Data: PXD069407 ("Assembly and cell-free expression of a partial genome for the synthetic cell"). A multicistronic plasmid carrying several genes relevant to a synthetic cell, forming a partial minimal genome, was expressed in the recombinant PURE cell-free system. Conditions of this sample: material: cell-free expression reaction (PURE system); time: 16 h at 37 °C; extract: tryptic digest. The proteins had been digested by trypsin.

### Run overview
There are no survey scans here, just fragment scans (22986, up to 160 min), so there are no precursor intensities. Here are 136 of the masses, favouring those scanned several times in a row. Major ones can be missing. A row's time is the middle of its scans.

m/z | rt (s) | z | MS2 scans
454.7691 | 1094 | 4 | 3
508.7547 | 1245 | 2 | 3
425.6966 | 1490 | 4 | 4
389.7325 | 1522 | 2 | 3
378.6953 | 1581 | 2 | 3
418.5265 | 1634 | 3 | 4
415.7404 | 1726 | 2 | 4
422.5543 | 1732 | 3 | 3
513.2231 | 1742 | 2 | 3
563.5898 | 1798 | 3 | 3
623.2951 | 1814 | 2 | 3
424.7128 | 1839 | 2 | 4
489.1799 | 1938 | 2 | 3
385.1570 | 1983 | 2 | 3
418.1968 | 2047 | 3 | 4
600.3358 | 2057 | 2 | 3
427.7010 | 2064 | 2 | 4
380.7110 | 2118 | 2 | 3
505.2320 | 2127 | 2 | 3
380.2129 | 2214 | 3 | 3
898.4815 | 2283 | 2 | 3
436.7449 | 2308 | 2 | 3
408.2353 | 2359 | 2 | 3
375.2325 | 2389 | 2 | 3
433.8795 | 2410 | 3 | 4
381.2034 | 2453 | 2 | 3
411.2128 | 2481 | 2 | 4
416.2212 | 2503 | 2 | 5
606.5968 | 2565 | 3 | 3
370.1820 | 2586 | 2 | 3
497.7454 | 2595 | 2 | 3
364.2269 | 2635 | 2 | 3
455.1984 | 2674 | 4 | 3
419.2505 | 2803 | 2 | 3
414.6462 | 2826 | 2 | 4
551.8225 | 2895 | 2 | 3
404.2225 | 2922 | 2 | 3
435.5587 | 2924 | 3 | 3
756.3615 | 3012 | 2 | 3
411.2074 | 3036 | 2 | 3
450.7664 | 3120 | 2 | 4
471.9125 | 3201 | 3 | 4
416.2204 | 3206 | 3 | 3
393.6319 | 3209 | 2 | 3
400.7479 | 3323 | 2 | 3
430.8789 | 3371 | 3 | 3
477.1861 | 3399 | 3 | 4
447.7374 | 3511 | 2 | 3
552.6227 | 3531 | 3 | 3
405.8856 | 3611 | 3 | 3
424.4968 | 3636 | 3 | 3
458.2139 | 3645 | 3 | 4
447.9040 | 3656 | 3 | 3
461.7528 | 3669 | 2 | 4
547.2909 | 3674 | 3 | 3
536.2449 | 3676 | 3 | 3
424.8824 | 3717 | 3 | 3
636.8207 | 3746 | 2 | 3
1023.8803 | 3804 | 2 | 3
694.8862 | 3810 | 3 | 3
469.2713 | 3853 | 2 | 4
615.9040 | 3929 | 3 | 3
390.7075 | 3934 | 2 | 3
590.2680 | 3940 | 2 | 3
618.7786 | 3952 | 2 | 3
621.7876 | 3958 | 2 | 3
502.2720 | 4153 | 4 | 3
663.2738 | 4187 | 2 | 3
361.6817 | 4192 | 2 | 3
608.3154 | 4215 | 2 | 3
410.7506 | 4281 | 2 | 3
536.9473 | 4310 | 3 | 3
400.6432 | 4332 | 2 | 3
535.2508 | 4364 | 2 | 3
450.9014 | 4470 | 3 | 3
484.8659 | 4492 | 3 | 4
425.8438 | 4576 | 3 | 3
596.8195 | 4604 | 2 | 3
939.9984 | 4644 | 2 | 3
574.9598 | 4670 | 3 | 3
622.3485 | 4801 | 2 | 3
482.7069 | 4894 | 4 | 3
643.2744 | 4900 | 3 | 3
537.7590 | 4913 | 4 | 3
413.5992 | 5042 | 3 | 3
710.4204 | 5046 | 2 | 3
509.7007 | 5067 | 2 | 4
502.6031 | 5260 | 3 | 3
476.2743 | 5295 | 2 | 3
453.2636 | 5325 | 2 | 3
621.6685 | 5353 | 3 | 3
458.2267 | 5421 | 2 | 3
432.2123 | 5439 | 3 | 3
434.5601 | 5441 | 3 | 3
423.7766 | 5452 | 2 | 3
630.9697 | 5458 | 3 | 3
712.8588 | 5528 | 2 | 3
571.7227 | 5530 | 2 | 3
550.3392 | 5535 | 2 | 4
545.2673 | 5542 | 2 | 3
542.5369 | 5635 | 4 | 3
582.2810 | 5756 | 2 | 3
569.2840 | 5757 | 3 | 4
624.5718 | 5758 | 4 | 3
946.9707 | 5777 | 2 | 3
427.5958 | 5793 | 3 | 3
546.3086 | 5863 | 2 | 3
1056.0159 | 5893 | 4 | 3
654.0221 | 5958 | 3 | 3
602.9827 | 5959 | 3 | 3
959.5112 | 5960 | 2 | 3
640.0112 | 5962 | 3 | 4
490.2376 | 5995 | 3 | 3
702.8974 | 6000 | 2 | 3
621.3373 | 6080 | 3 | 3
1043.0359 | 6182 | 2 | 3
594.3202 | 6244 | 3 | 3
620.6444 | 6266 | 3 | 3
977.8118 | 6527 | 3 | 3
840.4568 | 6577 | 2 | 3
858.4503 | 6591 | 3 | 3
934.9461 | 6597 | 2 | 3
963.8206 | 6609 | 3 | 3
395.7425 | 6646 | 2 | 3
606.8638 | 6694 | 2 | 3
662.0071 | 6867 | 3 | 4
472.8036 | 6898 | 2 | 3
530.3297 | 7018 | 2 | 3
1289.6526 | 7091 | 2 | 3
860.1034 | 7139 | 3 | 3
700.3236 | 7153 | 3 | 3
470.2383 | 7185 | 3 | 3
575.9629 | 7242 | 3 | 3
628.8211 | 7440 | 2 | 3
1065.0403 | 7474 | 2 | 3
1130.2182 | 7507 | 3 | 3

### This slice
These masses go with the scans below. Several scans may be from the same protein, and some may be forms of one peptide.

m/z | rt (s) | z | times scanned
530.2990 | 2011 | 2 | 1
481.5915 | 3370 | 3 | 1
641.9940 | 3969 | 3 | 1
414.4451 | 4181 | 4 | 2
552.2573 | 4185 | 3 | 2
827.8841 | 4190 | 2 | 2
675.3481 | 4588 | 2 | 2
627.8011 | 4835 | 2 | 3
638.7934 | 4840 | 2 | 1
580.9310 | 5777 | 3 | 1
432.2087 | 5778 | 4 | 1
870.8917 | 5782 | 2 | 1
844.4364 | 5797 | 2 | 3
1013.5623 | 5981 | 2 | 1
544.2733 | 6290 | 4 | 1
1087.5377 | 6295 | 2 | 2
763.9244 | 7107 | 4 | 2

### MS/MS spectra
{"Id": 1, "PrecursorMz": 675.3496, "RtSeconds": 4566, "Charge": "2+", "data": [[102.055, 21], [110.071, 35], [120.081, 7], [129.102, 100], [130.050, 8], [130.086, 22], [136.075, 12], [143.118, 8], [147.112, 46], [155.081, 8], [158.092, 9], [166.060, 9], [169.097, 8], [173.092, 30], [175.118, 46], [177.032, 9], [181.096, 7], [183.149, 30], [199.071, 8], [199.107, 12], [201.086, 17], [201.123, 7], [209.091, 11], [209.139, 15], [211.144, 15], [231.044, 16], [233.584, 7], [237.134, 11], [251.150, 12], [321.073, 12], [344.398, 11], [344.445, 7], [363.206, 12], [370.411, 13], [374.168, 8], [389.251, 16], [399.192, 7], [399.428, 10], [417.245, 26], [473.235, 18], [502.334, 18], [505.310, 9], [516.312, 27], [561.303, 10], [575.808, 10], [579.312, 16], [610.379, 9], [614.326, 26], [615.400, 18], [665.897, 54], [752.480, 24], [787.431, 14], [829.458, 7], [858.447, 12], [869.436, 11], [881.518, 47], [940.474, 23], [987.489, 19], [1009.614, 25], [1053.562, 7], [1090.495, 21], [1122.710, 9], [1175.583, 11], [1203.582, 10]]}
Proposed peptide: RAVEGTPFECLK
Estimated confidence: strong, 90%
Also possible: -
From: Large ribosomal subunit protein uL10 (rplJ, P0A7J5, Escherichia coli)
Fragment annotation:
102.055 E immonium
120.081 F immonium
129.102 y1-H2O
130.086 y1-NH3
147.112 y1
363.206 y3
614.326 b6
858.447 b8
987.489 b9
1090.495 b10
1175.583 y11-H2O
1203.582 b11

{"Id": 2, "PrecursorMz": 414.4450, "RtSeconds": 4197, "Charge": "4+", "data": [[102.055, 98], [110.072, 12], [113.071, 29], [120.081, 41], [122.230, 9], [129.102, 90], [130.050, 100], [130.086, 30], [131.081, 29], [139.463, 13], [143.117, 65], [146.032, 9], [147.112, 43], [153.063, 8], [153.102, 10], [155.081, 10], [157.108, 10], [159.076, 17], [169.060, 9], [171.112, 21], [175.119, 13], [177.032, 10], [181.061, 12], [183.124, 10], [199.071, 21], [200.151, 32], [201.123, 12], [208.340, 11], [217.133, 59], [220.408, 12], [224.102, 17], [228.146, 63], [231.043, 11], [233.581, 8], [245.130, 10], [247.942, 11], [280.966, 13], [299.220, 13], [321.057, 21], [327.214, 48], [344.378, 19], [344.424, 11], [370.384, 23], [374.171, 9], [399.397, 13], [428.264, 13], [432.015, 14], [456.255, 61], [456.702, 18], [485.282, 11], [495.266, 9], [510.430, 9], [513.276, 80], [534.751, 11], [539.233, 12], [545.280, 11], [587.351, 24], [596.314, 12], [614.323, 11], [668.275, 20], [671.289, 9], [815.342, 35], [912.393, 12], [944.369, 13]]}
Against scan 1, the neutral mass is about 305.07 Da heavier. Shared peaks include that scan's b6 and y1. Moved by the same mass: scan 1's y3 to 668.275.
Proposed peptide: RAVEGTPFEC(+305.07)LK
Estimated confidence: strong, 85%
Also possible: -
From: Large ribosomal subunit protein uL10 (rplJ, P0A7J5, Escherichia coli)
Fragment annotation:
102.055 E immonium
120.081 F immonium
129.102 y1-H2O
130.086 y1-NH3
147.112 y1
200.151 a2
228.146 b2
299.220 a3
327.214 b3
374.171 internal PFE
456.255 b4
485.282 a5
495.266 b5-H2O
513.276 b5
596.314 b6-H2O
614.323 b6
668.275 y3
944.369 y5

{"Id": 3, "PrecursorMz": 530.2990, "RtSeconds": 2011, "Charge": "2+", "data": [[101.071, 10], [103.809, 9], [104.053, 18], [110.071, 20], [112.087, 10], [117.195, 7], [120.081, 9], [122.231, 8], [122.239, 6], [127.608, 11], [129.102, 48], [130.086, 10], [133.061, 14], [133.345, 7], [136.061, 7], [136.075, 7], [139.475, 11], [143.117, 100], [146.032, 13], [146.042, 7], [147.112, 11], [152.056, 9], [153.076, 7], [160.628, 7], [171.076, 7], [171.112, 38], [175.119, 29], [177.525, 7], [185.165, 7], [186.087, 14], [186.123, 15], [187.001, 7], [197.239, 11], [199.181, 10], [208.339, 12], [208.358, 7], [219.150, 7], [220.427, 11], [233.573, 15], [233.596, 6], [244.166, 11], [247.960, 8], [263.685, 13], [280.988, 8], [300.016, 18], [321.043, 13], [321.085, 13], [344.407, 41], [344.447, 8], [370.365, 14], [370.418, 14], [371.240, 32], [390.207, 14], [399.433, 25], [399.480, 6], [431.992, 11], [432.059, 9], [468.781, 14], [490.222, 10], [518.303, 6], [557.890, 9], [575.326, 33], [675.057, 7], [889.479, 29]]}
Proposed peptide: GIGSGLGKTGGR
Estimated confidence: strong, 90%
Also possible: -
From: Large ribosomal subunit protein uL15 (rplO, P02413, Escherichia coli)
Fragment annotation:
112.087 R-NH3 immonium
143.117 a2
171.112 b2
175.119 y1
390.207 y4
518.303 y5
575.326 y6
889.479 y10

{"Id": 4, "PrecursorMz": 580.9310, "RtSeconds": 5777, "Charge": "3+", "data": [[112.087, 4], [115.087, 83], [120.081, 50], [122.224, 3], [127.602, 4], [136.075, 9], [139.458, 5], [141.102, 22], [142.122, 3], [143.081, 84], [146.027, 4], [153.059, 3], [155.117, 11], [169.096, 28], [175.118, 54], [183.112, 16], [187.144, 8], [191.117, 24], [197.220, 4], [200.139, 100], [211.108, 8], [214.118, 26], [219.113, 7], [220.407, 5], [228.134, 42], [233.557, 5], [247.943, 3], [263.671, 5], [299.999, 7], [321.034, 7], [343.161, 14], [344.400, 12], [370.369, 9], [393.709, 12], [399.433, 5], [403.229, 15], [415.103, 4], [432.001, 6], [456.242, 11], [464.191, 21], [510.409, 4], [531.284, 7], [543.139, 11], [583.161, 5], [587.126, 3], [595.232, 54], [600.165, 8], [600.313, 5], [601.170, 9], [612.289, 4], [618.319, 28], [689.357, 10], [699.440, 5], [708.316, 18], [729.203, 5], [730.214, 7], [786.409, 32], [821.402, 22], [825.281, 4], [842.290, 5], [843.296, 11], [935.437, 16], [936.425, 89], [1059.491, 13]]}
Proposed peptide: AAAFEGELIPASQIDR with an iron(III) ion in place of three protons (+52.911 Da); the site is not settled
Estimated confidence: strong, 90%
Also possible: -
From: Large ribosomal subunit protein uL10 (rplJ, P0A7J5, Escherichia coli)
Fragment annotation:
112.087 R-NH3 immonium
115.087 a2
120.081 F immonium
143.081 b2
175.118 y1
214.118 b3
393.709 y7++
403.229 y3
531.284 y4
543.139 b5
600.165 b6
600.313 y5-H2O
618.319 y5
689.357 y6
729.203 b7
786.409 y7
842.290 b8

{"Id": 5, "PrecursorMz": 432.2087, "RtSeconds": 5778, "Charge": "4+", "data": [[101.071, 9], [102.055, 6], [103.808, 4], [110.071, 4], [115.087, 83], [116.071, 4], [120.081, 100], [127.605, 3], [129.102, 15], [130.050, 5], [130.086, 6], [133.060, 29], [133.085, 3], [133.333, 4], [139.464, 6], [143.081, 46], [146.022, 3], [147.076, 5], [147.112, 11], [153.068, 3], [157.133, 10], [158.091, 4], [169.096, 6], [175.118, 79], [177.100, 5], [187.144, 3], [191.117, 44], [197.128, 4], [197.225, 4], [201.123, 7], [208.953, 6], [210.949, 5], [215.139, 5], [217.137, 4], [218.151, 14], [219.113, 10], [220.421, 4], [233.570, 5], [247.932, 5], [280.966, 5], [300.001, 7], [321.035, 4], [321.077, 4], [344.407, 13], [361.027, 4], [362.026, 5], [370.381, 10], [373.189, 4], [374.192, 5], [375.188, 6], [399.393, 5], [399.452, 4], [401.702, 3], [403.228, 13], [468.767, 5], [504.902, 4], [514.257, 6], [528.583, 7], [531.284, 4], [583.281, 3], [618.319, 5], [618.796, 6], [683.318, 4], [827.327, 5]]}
Compared with scan 4, the neutral mass is about 14.97 Da lighter. The peaks in common include that scan's b2, y1, y3, y4 and y5. Shifted by that mass: scan 4's b8 to 827.327.
Proposed peptide: AAAFEGELIPASQIDR, carrying a calcium ion in place of two protons (+37.947 Da) at an undetermined site
Estimated confidence: strong, 90%
Also possible: -
From: Large ribosomal subunit protein uL10 (rplJ, P0A7J5, Escherichia coli)
Fragment annotation:
101.071 Q immonium
102.055 E immonium
115.087 a2
120.081 F immonium
143.081 b2
158.091 y1-NH3
169.096 internal PA
175.118 y1
191.117 internal AF-CO
219.113 internal AF
403.228 y3
514.257 y4-NH3
531.284 y4
618.319 y5
618.796 y11++
683.318 y12++
827.327 b8

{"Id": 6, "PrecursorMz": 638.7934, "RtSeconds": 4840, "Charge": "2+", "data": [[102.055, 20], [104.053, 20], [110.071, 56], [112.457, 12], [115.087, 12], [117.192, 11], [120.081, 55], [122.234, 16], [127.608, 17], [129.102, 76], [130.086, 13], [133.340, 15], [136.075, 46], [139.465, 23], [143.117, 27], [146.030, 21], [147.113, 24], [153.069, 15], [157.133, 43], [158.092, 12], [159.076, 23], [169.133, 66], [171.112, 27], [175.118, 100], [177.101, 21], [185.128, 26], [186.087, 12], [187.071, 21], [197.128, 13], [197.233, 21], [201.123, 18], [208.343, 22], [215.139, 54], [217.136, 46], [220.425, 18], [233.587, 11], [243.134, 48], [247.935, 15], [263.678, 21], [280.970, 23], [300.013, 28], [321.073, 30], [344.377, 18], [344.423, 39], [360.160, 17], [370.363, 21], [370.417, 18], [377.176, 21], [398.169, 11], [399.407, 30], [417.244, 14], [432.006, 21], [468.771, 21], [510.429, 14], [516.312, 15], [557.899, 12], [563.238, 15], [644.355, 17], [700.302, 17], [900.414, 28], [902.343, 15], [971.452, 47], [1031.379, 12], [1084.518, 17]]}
Proposed peptide: unidentified

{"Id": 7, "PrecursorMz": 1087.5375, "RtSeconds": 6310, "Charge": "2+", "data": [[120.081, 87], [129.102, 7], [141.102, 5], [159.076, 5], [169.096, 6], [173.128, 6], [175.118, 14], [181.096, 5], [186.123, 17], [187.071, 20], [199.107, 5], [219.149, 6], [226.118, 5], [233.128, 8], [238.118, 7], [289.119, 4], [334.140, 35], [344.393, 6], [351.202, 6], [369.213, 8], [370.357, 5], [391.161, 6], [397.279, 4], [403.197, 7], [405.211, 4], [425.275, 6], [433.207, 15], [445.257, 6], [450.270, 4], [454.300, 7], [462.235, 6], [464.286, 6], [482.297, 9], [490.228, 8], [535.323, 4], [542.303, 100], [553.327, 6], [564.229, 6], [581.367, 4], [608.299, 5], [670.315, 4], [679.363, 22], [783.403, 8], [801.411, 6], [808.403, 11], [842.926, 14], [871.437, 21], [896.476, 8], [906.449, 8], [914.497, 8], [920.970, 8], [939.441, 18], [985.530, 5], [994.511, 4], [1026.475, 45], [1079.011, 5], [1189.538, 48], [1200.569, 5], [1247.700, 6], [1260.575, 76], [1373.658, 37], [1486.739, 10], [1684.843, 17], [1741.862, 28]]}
Proposed peptide: DAFVGPTLIAYSMEHPGAAAR
Estimated confidence: very strong, 99%
Also possible: -
From: Large ribosomal subunit protein uL10 (rplJ, P0A7J5, Escherichia coli)
Fragment annotation:
120.081 F immonium
159.076 a2
175.118 y1
181.096 internal PT-H2O
187.071 b2
199.107 internal PT
226.118 internal PGA
334.140 b3
369.213 internal GPTL
405.211 a4
425.275 internal PTLI
433.207 b4
462.235 a5
490.228 b5
542.303 y6
670.315 b7-H2O
679.363 y7
783.403 b8-H2O
801.411 b8
808.403 y8
842.926 y16++
871.437 y17++
914.497 b9
920.970 y18++
939.441 y9
985.530 b10
994.511 y19++
1026.475 y10
1189.538 y11
1260.575 y12
1373.658 y13
1486.739 y14
1684.843 y16
1741.862 y17

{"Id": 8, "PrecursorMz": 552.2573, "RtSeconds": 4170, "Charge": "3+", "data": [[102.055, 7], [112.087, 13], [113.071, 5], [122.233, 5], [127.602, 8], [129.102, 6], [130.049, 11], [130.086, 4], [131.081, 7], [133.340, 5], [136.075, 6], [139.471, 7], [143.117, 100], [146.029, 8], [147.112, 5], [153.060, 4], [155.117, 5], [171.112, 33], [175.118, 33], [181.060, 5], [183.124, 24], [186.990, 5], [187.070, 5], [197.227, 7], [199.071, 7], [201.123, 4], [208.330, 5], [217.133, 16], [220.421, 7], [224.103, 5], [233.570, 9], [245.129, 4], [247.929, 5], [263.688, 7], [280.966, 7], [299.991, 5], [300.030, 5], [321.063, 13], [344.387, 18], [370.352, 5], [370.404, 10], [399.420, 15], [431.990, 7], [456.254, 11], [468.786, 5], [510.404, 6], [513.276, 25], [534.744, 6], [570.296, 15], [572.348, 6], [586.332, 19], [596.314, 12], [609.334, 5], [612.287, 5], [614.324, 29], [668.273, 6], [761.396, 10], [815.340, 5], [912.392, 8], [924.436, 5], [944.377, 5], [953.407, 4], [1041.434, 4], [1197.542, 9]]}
Proposed peptide: RAVEGTPFEC(+305.07)LK
Estimated confidence: weak, 40%
Also possible: -
From: Large ribosomal subunit protein uL10 (rplJ, P0A7J5, Escherichia coli), if the peptide is right
Fragment annotation:
102.055 E immonium
112.087 R-NH3 immonium
129.102 y1-H2O
130.086 y1-NH3
147.112 y1
456.254 b4
513.276 b5
586.332 a6
596.314 b6-H2O
614.324 b6
668.273 y3
944.377 y5
1041.434 y6

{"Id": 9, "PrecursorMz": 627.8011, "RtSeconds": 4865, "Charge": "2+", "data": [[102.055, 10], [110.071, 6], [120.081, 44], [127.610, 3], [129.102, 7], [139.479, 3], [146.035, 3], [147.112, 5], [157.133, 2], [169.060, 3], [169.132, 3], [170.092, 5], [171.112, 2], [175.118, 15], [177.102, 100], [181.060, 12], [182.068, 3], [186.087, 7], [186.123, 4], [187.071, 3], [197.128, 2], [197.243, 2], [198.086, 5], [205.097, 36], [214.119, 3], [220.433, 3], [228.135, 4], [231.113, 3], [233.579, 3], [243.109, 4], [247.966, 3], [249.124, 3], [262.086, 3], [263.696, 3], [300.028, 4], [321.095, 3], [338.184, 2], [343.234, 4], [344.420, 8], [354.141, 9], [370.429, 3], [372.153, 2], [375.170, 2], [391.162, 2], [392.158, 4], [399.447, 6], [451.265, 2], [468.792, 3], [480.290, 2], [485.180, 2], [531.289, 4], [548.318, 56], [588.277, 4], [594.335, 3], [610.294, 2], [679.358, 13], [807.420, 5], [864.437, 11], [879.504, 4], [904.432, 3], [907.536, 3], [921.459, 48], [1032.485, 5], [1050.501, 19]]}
Proposed peptide: GFEGGQMPLYR
Estimated confidence: very strong, 99%
Also possible: -
From: Large ribosomal subunit protein uL15 (rplO, P02413, Escherichia coli)
Fragment annotation:
102.055 E immonium
120.081 F immonium
169.060 internal EG-H2O
175.118 y1
177.102 a2
186.087 internal GQ
187.071 internal EG
205.097 b2
243.109 internal GGQ
338.184 y2
372.153 internal EGGQ
391.162 b4
451.265 y3
531.289 y4-NH3
548.318 y4
679.358 y5
807.420 y6
864.437 y7
904.432 y8-NH3
921.459 y8
1032.485 y9-H2O
1050.501 y9
Apparently also in the isolation window: NM(+15.99)INVALNNGTLQHPVK (3+), giving y1 147.112, b2 262.086, y3 343.234, b3 375.170, y4 480.290, b5 588.277, y8 879.504

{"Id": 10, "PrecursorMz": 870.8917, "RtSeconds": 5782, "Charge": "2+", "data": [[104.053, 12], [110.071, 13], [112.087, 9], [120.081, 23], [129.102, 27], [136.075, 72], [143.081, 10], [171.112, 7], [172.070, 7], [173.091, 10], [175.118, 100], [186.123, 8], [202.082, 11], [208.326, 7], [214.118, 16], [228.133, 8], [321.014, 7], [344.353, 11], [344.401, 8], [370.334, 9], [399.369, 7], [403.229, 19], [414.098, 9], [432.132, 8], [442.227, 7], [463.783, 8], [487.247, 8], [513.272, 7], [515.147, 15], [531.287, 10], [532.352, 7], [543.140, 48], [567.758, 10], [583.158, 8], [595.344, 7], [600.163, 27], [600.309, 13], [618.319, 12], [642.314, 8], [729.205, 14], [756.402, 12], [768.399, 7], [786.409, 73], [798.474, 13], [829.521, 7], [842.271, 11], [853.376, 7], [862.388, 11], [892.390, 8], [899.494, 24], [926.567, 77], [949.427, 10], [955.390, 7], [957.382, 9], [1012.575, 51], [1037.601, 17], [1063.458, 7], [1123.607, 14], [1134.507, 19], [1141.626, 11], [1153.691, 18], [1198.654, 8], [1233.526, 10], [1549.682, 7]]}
The same neutral mass as scan 4, at another charge and at about the same time. The peaks in common include that scan's b5, b6, b7, y1, y3, y4, y5 and y7.
Proposed peptide: AAAFEGELIPASQIDR + an iron(III) ion in place of three protons (+52.911 Da) (site open)
Estimated confidence: strong, 90%
Also possible: -
From: Large ribosomal subunit protein uL10 (rplJ, P0A7J5, Escherichia coli)
Fragment annotation:
112.087 R-NH3 immonium
120.081 F immonium
143.081 b2
175.118 y1
186.123 a3
214.118 b3
403.229 y3
513.272 y4-H2O
515.147 a5
531.287 y4
543.140 b5
600.163 b6
600.309 y5-H2O
618.319 y5
729.205 b7
768.399 y7-H2O
786.409 y7
899.494 y8
1012.575 y9
1123.607 y10-H2O
1141.626 y10

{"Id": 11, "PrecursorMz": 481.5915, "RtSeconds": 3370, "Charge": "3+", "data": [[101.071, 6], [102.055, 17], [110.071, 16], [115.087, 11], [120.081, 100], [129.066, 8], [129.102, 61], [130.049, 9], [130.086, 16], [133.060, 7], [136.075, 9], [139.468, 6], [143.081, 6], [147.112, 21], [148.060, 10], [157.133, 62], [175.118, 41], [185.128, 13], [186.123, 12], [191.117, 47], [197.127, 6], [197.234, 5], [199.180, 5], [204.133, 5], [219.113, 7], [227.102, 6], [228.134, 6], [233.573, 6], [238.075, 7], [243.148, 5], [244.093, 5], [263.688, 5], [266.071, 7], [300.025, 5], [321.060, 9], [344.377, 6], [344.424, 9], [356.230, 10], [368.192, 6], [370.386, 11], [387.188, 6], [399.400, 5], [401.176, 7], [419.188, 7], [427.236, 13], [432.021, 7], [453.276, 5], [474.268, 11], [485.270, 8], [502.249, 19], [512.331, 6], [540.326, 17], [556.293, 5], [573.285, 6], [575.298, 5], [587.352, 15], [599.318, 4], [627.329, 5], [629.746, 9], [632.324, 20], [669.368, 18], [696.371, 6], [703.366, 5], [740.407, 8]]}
Proposed peptide: GARAAIEAAGGKIEE
Estimated confidence: strong, 90%
Also possible: -
From: Large ribosomal subunit protein uL15 (rplO, P02413, Escherichia coli)
Fragment annotation:
101.071 a2
102.055 E immonium
129.066 b2
130.049 y1-H2O
148.060 y1
427.236 b5
512.331 a6
540.326 b6
575.298 y5
632.324 y6
669.368 b7
703.366 y7
740.407 b8

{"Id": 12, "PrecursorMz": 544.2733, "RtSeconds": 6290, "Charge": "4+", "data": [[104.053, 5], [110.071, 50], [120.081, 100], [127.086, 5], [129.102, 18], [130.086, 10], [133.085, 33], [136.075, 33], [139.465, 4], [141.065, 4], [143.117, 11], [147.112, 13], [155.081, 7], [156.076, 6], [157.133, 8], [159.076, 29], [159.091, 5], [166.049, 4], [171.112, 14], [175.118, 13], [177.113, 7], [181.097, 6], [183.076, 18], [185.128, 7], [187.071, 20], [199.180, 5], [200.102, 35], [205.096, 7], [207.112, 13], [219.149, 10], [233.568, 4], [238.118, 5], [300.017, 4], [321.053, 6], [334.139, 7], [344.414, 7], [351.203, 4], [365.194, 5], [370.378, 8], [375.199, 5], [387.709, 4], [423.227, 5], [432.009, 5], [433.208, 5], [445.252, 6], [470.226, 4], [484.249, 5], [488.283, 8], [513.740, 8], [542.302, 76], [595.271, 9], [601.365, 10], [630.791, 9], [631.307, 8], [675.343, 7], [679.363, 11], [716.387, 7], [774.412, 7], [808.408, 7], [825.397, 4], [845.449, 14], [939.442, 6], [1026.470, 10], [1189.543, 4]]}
The same neutral mass as scan 7, at another charge and at about the same time. Recurring here: scan 7's b4, y1, y6, y7, y8, y9, y10 and y11.
Proposed peptide: DAFVGPTLIAYSMEHPGAAAR
Estimated confidence: very strong, 99%
Also possible: -
From: Large ribosomal subunit protein uL10 (rplJ, P0A7J5, Escherichia coli)
Fragment annotation:
104.053 M immonium
110.071 H immonium
120.081 F immonium
127.086 internal GP-CO
136.075 Y immonium
155.081 internal GP
157.133 internal IA-CO
159.076 a2
175.118 y1
185.128 internal IA
187.071 b2
200.102 internal GAA
334.139 b3
375.199 internal AFVG
433.208 b4
445.252 y5
470.226 y9++
513.740 y10++
542.302 y6
595.271 y11++
630.791 y12++
679.363 y7
808.408 y8
939.442 y9
1026.470 y10
1189.543 y11

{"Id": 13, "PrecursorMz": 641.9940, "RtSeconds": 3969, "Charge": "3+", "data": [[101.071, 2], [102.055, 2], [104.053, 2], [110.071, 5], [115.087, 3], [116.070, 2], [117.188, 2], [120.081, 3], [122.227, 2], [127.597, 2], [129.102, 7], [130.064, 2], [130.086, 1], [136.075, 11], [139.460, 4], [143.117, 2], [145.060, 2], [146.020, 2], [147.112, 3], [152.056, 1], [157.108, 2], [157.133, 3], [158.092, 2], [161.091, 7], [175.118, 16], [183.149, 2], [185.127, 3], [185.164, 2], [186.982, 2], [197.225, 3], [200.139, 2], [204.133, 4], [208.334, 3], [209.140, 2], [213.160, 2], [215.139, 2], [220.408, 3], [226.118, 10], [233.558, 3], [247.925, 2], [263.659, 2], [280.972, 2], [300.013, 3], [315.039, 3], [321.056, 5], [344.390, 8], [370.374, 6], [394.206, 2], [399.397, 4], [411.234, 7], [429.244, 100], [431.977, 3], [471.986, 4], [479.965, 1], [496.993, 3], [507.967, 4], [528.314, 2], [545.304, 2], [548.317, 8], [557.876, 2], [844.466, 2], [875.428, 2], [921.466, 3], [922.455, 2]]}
Compared with scan 9, this peptide measures about 669.37 Da heavier. Recurring here: that scan's y1, y4 and y8.
Proposed peptide: SGGGVRRGFEGGQMPLYR
Estimated confidence: weak, 60%
Also possible: -
From: Large ribosomal subunit protein uL15 (rplO, P02413, Escherichia coli), if the peptide is right
Fragment annotation:
101.071 Q immonium
102.055 E immonium
104.053 M immonium
120.081 F immonium
136.075 Y immonium
145.060 b2
157.108 y1-H2O
158.092 y1-NH3
175.118 y1
548.317 y4
875.428 b17++
921.466 y8

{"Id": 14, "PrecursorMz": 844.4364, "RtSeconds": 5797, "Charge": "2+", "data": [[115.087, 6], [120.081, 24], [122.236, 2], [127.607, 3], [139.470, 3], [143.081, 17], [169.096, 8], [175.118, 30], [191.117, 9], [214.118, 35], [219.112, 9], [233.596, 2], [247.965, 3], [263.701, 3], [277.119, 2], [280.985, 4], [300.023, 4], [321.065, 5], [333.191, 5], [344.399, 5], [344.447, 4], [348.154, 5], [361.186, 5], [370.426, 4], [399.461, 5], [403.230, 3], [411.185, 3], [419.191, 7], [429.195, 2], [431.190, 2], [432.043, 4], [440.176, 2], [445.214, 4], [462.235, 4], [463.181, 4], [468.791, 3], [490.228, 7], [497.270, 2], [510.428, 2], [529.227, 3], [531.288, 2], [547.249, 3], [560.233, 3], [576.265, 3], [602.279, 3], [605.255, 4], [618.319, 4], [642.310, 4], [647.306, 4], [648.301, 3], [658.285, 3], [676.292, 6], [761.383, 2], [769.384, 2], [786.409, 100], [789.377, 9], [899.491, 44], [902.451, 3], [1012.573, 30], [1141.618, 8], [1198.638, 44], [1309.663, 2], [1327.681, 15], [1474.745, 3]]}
Against scan 5, this peptide measures about 37.95 Da lighter. Shared peaks include that scan's b2, y1, y3, y4 and y5. Moved by the same mass: that scan's b8 to 789.377.
Proposed peptide: AAAFEGELIPASQIDR
Estimated confidence: very strong, 99%
Also possible: -
From: Large ribosomal subunit protein uL10 (rplJ, P0A7J5, Escherichia coli)
Fragment annotation:
115.087 a2
120.081 F immonium
143.081 b2
169.096 internal PA
175.118 y1
191.117 internal AF-CO
214.118 b3
219.112 internal AF
277.119 internal FE
333.191 a4
348.154 internal AFE
361.186 b4
403.230 y3
419.191 internal AAFE
429.195 internal EGEL
462.235 a5
463.181 internal FEGE
490.228 b5
497.270 internal PASQI
531.288 y4
547.249 b6
618.319 y5
648.301 a7
658.285 b7-H2O
676.292 b7
761.383 a8
769.384 y7-NH3
786.409 y7
789.377 b8
899.491 y8
902.451 b9
1012.573 y9
1141.618 y10
1198.638 y11
1309.663 y12-H2O
1327.681 y12
1474.745 y13

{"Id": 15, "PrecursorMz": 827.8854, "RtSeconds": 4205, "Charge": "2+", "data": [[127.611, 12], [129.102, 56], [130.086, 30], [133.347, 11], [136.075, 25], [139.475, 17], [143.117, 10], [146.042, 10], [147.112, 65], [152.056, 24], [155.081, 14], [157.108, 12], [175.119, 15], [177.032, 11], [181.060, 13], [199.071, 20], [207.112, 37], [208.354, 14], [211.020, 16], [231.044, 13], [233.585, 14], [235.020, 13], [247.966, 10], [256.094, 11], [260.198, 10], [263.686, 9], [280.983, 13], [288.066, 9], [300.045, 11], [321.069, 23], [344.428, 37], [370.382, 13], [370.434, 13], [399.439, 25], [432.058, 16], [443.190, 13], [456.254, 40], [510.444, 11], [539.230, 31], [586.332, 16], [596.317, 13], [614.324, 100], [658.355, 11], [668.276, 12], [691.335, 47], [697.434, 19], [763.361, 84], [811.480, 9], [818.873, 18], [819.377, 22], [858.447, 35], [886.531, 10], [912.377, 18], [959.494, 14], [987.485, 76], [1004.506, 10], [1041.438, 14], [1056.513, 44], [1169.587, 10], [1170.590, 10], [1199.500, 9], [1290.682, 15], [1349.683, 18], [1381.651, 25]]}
The same neutral mass as scan 2, at another charge and at about the same time. Recurring here: that scan's b4, b6, y1 and y3.
Proposed peptide: RAVEGTPFEC(+305.07)LK
Estimated confidence: strong, 90%
Also possible: -
From: Large ribosomal subunit protein uL10 (rplJ, P0A7J5, Escherichia coli)
Fragment annotation:
129.102 y1-H2O
130.086 y1-NH3
147.112 y1
260.198 y2
456.254 b4
586.332 a6
596.317 b6-H2O
614.324 b6
668.276 y3
818.873 prec-H2O++
819.377 prec-NH3++
858.447 b8
959.494 a9
987.485 b9
1041.438 y6
1199.500 y8

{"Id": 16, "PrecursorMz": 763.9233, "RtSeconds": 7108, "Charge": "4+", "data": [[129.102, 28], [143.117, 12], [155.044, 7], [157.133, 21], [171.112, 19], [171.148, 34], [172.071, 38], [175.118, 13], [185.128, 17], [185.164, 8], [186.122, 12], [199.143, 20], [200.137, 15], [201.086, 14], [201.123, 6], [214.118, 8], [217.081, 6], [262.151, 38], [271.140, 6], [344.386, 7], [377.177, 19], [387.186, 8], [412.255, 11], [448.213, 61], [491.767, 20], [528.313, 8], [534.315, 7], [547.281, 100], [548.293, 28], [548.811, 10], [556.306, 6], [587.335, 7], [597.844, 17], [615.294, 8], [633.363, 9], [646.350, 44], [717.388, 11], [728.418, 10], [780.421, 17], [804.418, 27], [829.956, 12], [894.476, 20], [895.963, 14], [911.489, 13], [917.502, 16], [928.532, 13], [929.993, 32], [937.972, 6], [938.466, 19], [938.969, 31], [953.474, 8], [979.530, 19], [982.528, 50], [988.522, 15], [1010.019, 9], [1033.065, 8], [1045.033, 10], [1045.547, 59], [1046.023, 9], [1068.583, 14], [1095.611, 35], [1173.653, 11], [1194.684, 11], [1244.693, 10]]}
Proposed peptide: ALNLQDKQAIVAEVSEVAKGALSAVVADSR
Estimated confidence: very strong, 99%
Also possible: -
From: Large ribosomal subunit protein uL10 (rplJ, P0A7J5, Escherichia coli)
Fragment annotation:
143.117 internal VA-CO
157.133 a2
171.112 internal VA
171.148 internal VV-CO
175.118 y1
185.128 b2
186.122 internal KG
199.143 internal VV
200.137 internal AK
201.086 internal AE
201.123 internal LS
217.081 internal SE
262.151 y2
377.177 y3
387.186 internal AEVS
412.255 b4
448.213 y4
491.767 b9++
547.281 y5
587.335 y12++
597.844 b11++
633.363 b12++
646.350 y6
717.388 y7
780.421 y16++
804.418 y8
829.956 y17++
894.476 y18++
911.489 b8
917.502 y9
929.993 y19++
979.530 y20++
982.528 b9
1033.065 b20++
1068.583 b21++
1095.611 b10
1173.653 y12
1194.684 b11
1244.693 y13

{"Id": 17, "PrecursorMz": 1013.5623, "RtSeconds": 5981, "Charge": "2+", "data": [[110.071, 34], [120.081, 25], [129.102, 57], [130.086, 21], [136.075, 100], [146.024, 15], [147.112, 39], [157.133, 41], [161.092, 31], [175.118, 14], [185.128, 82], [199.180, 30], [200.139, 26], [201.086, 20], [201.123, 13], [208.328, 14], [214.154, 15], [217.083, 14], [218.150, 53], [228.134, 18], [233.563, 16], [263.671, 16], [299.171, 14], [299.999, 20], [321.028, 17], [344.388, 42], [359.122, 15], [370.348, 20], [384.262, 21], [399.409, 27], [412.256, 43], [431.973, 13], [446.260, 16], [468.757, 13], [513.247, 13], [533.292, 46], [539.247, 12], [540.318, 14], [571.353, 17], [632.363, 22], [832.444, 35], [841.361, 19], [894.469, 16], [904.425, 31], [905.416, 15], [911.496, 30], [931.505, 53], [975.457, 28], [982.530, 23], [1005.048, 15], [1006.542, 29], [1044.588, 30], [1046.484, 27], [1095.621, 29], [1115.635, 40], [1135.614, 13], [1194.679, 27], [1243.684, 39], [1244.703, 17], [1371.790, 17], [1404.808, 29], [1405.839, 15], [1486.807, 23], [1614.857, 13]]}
Compared with scan 16, the neutral mass is about 1026.55 Da lighter. The peaks in common include scan 16's b2, b4, b8, b9, b10 and b11.
Proposed peptide: ALNLQDKQAIVAEVSEVAK
Estimated confidence: very strong, 99%
Also possible: -
From: Large ribosomal subunit protein uL10 (rplJ, P0A7J5, Escherichia coli)
Fragment annotation:
129.102 y1-H2O
130.086 y1-NH3
147.112 y1
157.133 a2
185.128 b2
200.139 y2-H2O
201.086 internal AE
201.123 y2-NH3
217.083 internal SE
218.150 y2
228.134 internal LN
299.171 b3
384.262 a4
412.256 b4
446.260 y4
533.292 y5
540.318 b5
632.363 y6
832.444 y8
894.469 b8-NH3
911.496 b8
931.505 y9
982.530 b9
1005.048 prec-NH3++
1044.588 y10
1095.621 b10
1115.635 y11
1194.679 b11
1243.684 y12
1371.790 y13
1486.807 y14
1614.857 y15

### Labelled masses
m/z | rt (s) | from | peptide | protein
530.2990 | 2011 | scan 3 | GIGSGLGKTGGR | rplO
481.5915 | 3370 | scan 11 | GARAAIEAAGGKIEE | rplO
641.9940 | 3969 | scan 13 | SGGGVRRGFEGGQMPLYR (uncertain) | rplO, if the peptide is right
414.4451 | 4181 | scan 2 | RAVEGTPFEC(+305.07)LK | rplJ
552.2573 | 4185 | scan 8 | RAVEGTPFEC(+305.07)LK (only a guess) | rplJ, if the peptide is right
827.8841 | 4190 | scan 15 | RAVEGTPFEC(+305.07)LK | rplJ
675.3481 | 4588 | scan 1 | RAVEGTPFECLK | rplJ
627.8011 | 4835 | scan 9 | GFEGGQMPLYR | rplO
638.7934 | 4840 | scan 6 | unlabelled | -
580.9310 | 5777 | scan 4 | AAAFEGELIPASQIDR with an iron(III) ion in place of three protons (+52.911 Da) (unlocalised) | rplJ
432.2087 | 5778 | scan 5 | AAAFEGELIPASQIDR + a calcium ion in place of two protons (+37.947 Da) (site open) | rplJ
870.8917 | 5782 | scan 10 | AAAFEGELIPASQIDR and an iron(III) ion in place of three protons (+52.911 Da), position not fixed by the fragments | rplJ
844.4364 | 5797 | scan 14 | AAAFEGELIPASQIDR | rplJ
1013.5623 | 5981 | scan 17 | ALNLQDKQAIVAEVSEVAK | rplJ
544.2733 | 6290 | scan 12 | DAFVGPTLIAYSMEHPGAAAR | rplJ
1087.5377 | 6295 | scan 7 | DAFVGPTLIAYSMEHPGAAAR | rplJ
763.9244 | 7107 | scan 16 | ALNLQDKQAIVAEVSEVAKGALSAVVADSR | rplJ

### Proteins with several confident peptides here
- Scans 1, 2, 4, 5, 7, 10, 12, 14, 15, 16 and 17: 5 peptides of Large ribosomal subunit protein uL10 (rplJ, P0A7J5, Escherichia coli). These scans cover residues 2-31, 62-94 and 110-125 of its 165 residues. Scan 8 may belong here too.
- Scans 3, 9 and 11: 3 peptides of Large ribosomal subunit protein uL15 (rplO, P02413, Escherichia coli). These scans cover residues 22-33, 49-59 and 130-144 of its 144 residues. Scan 13 may belong here too.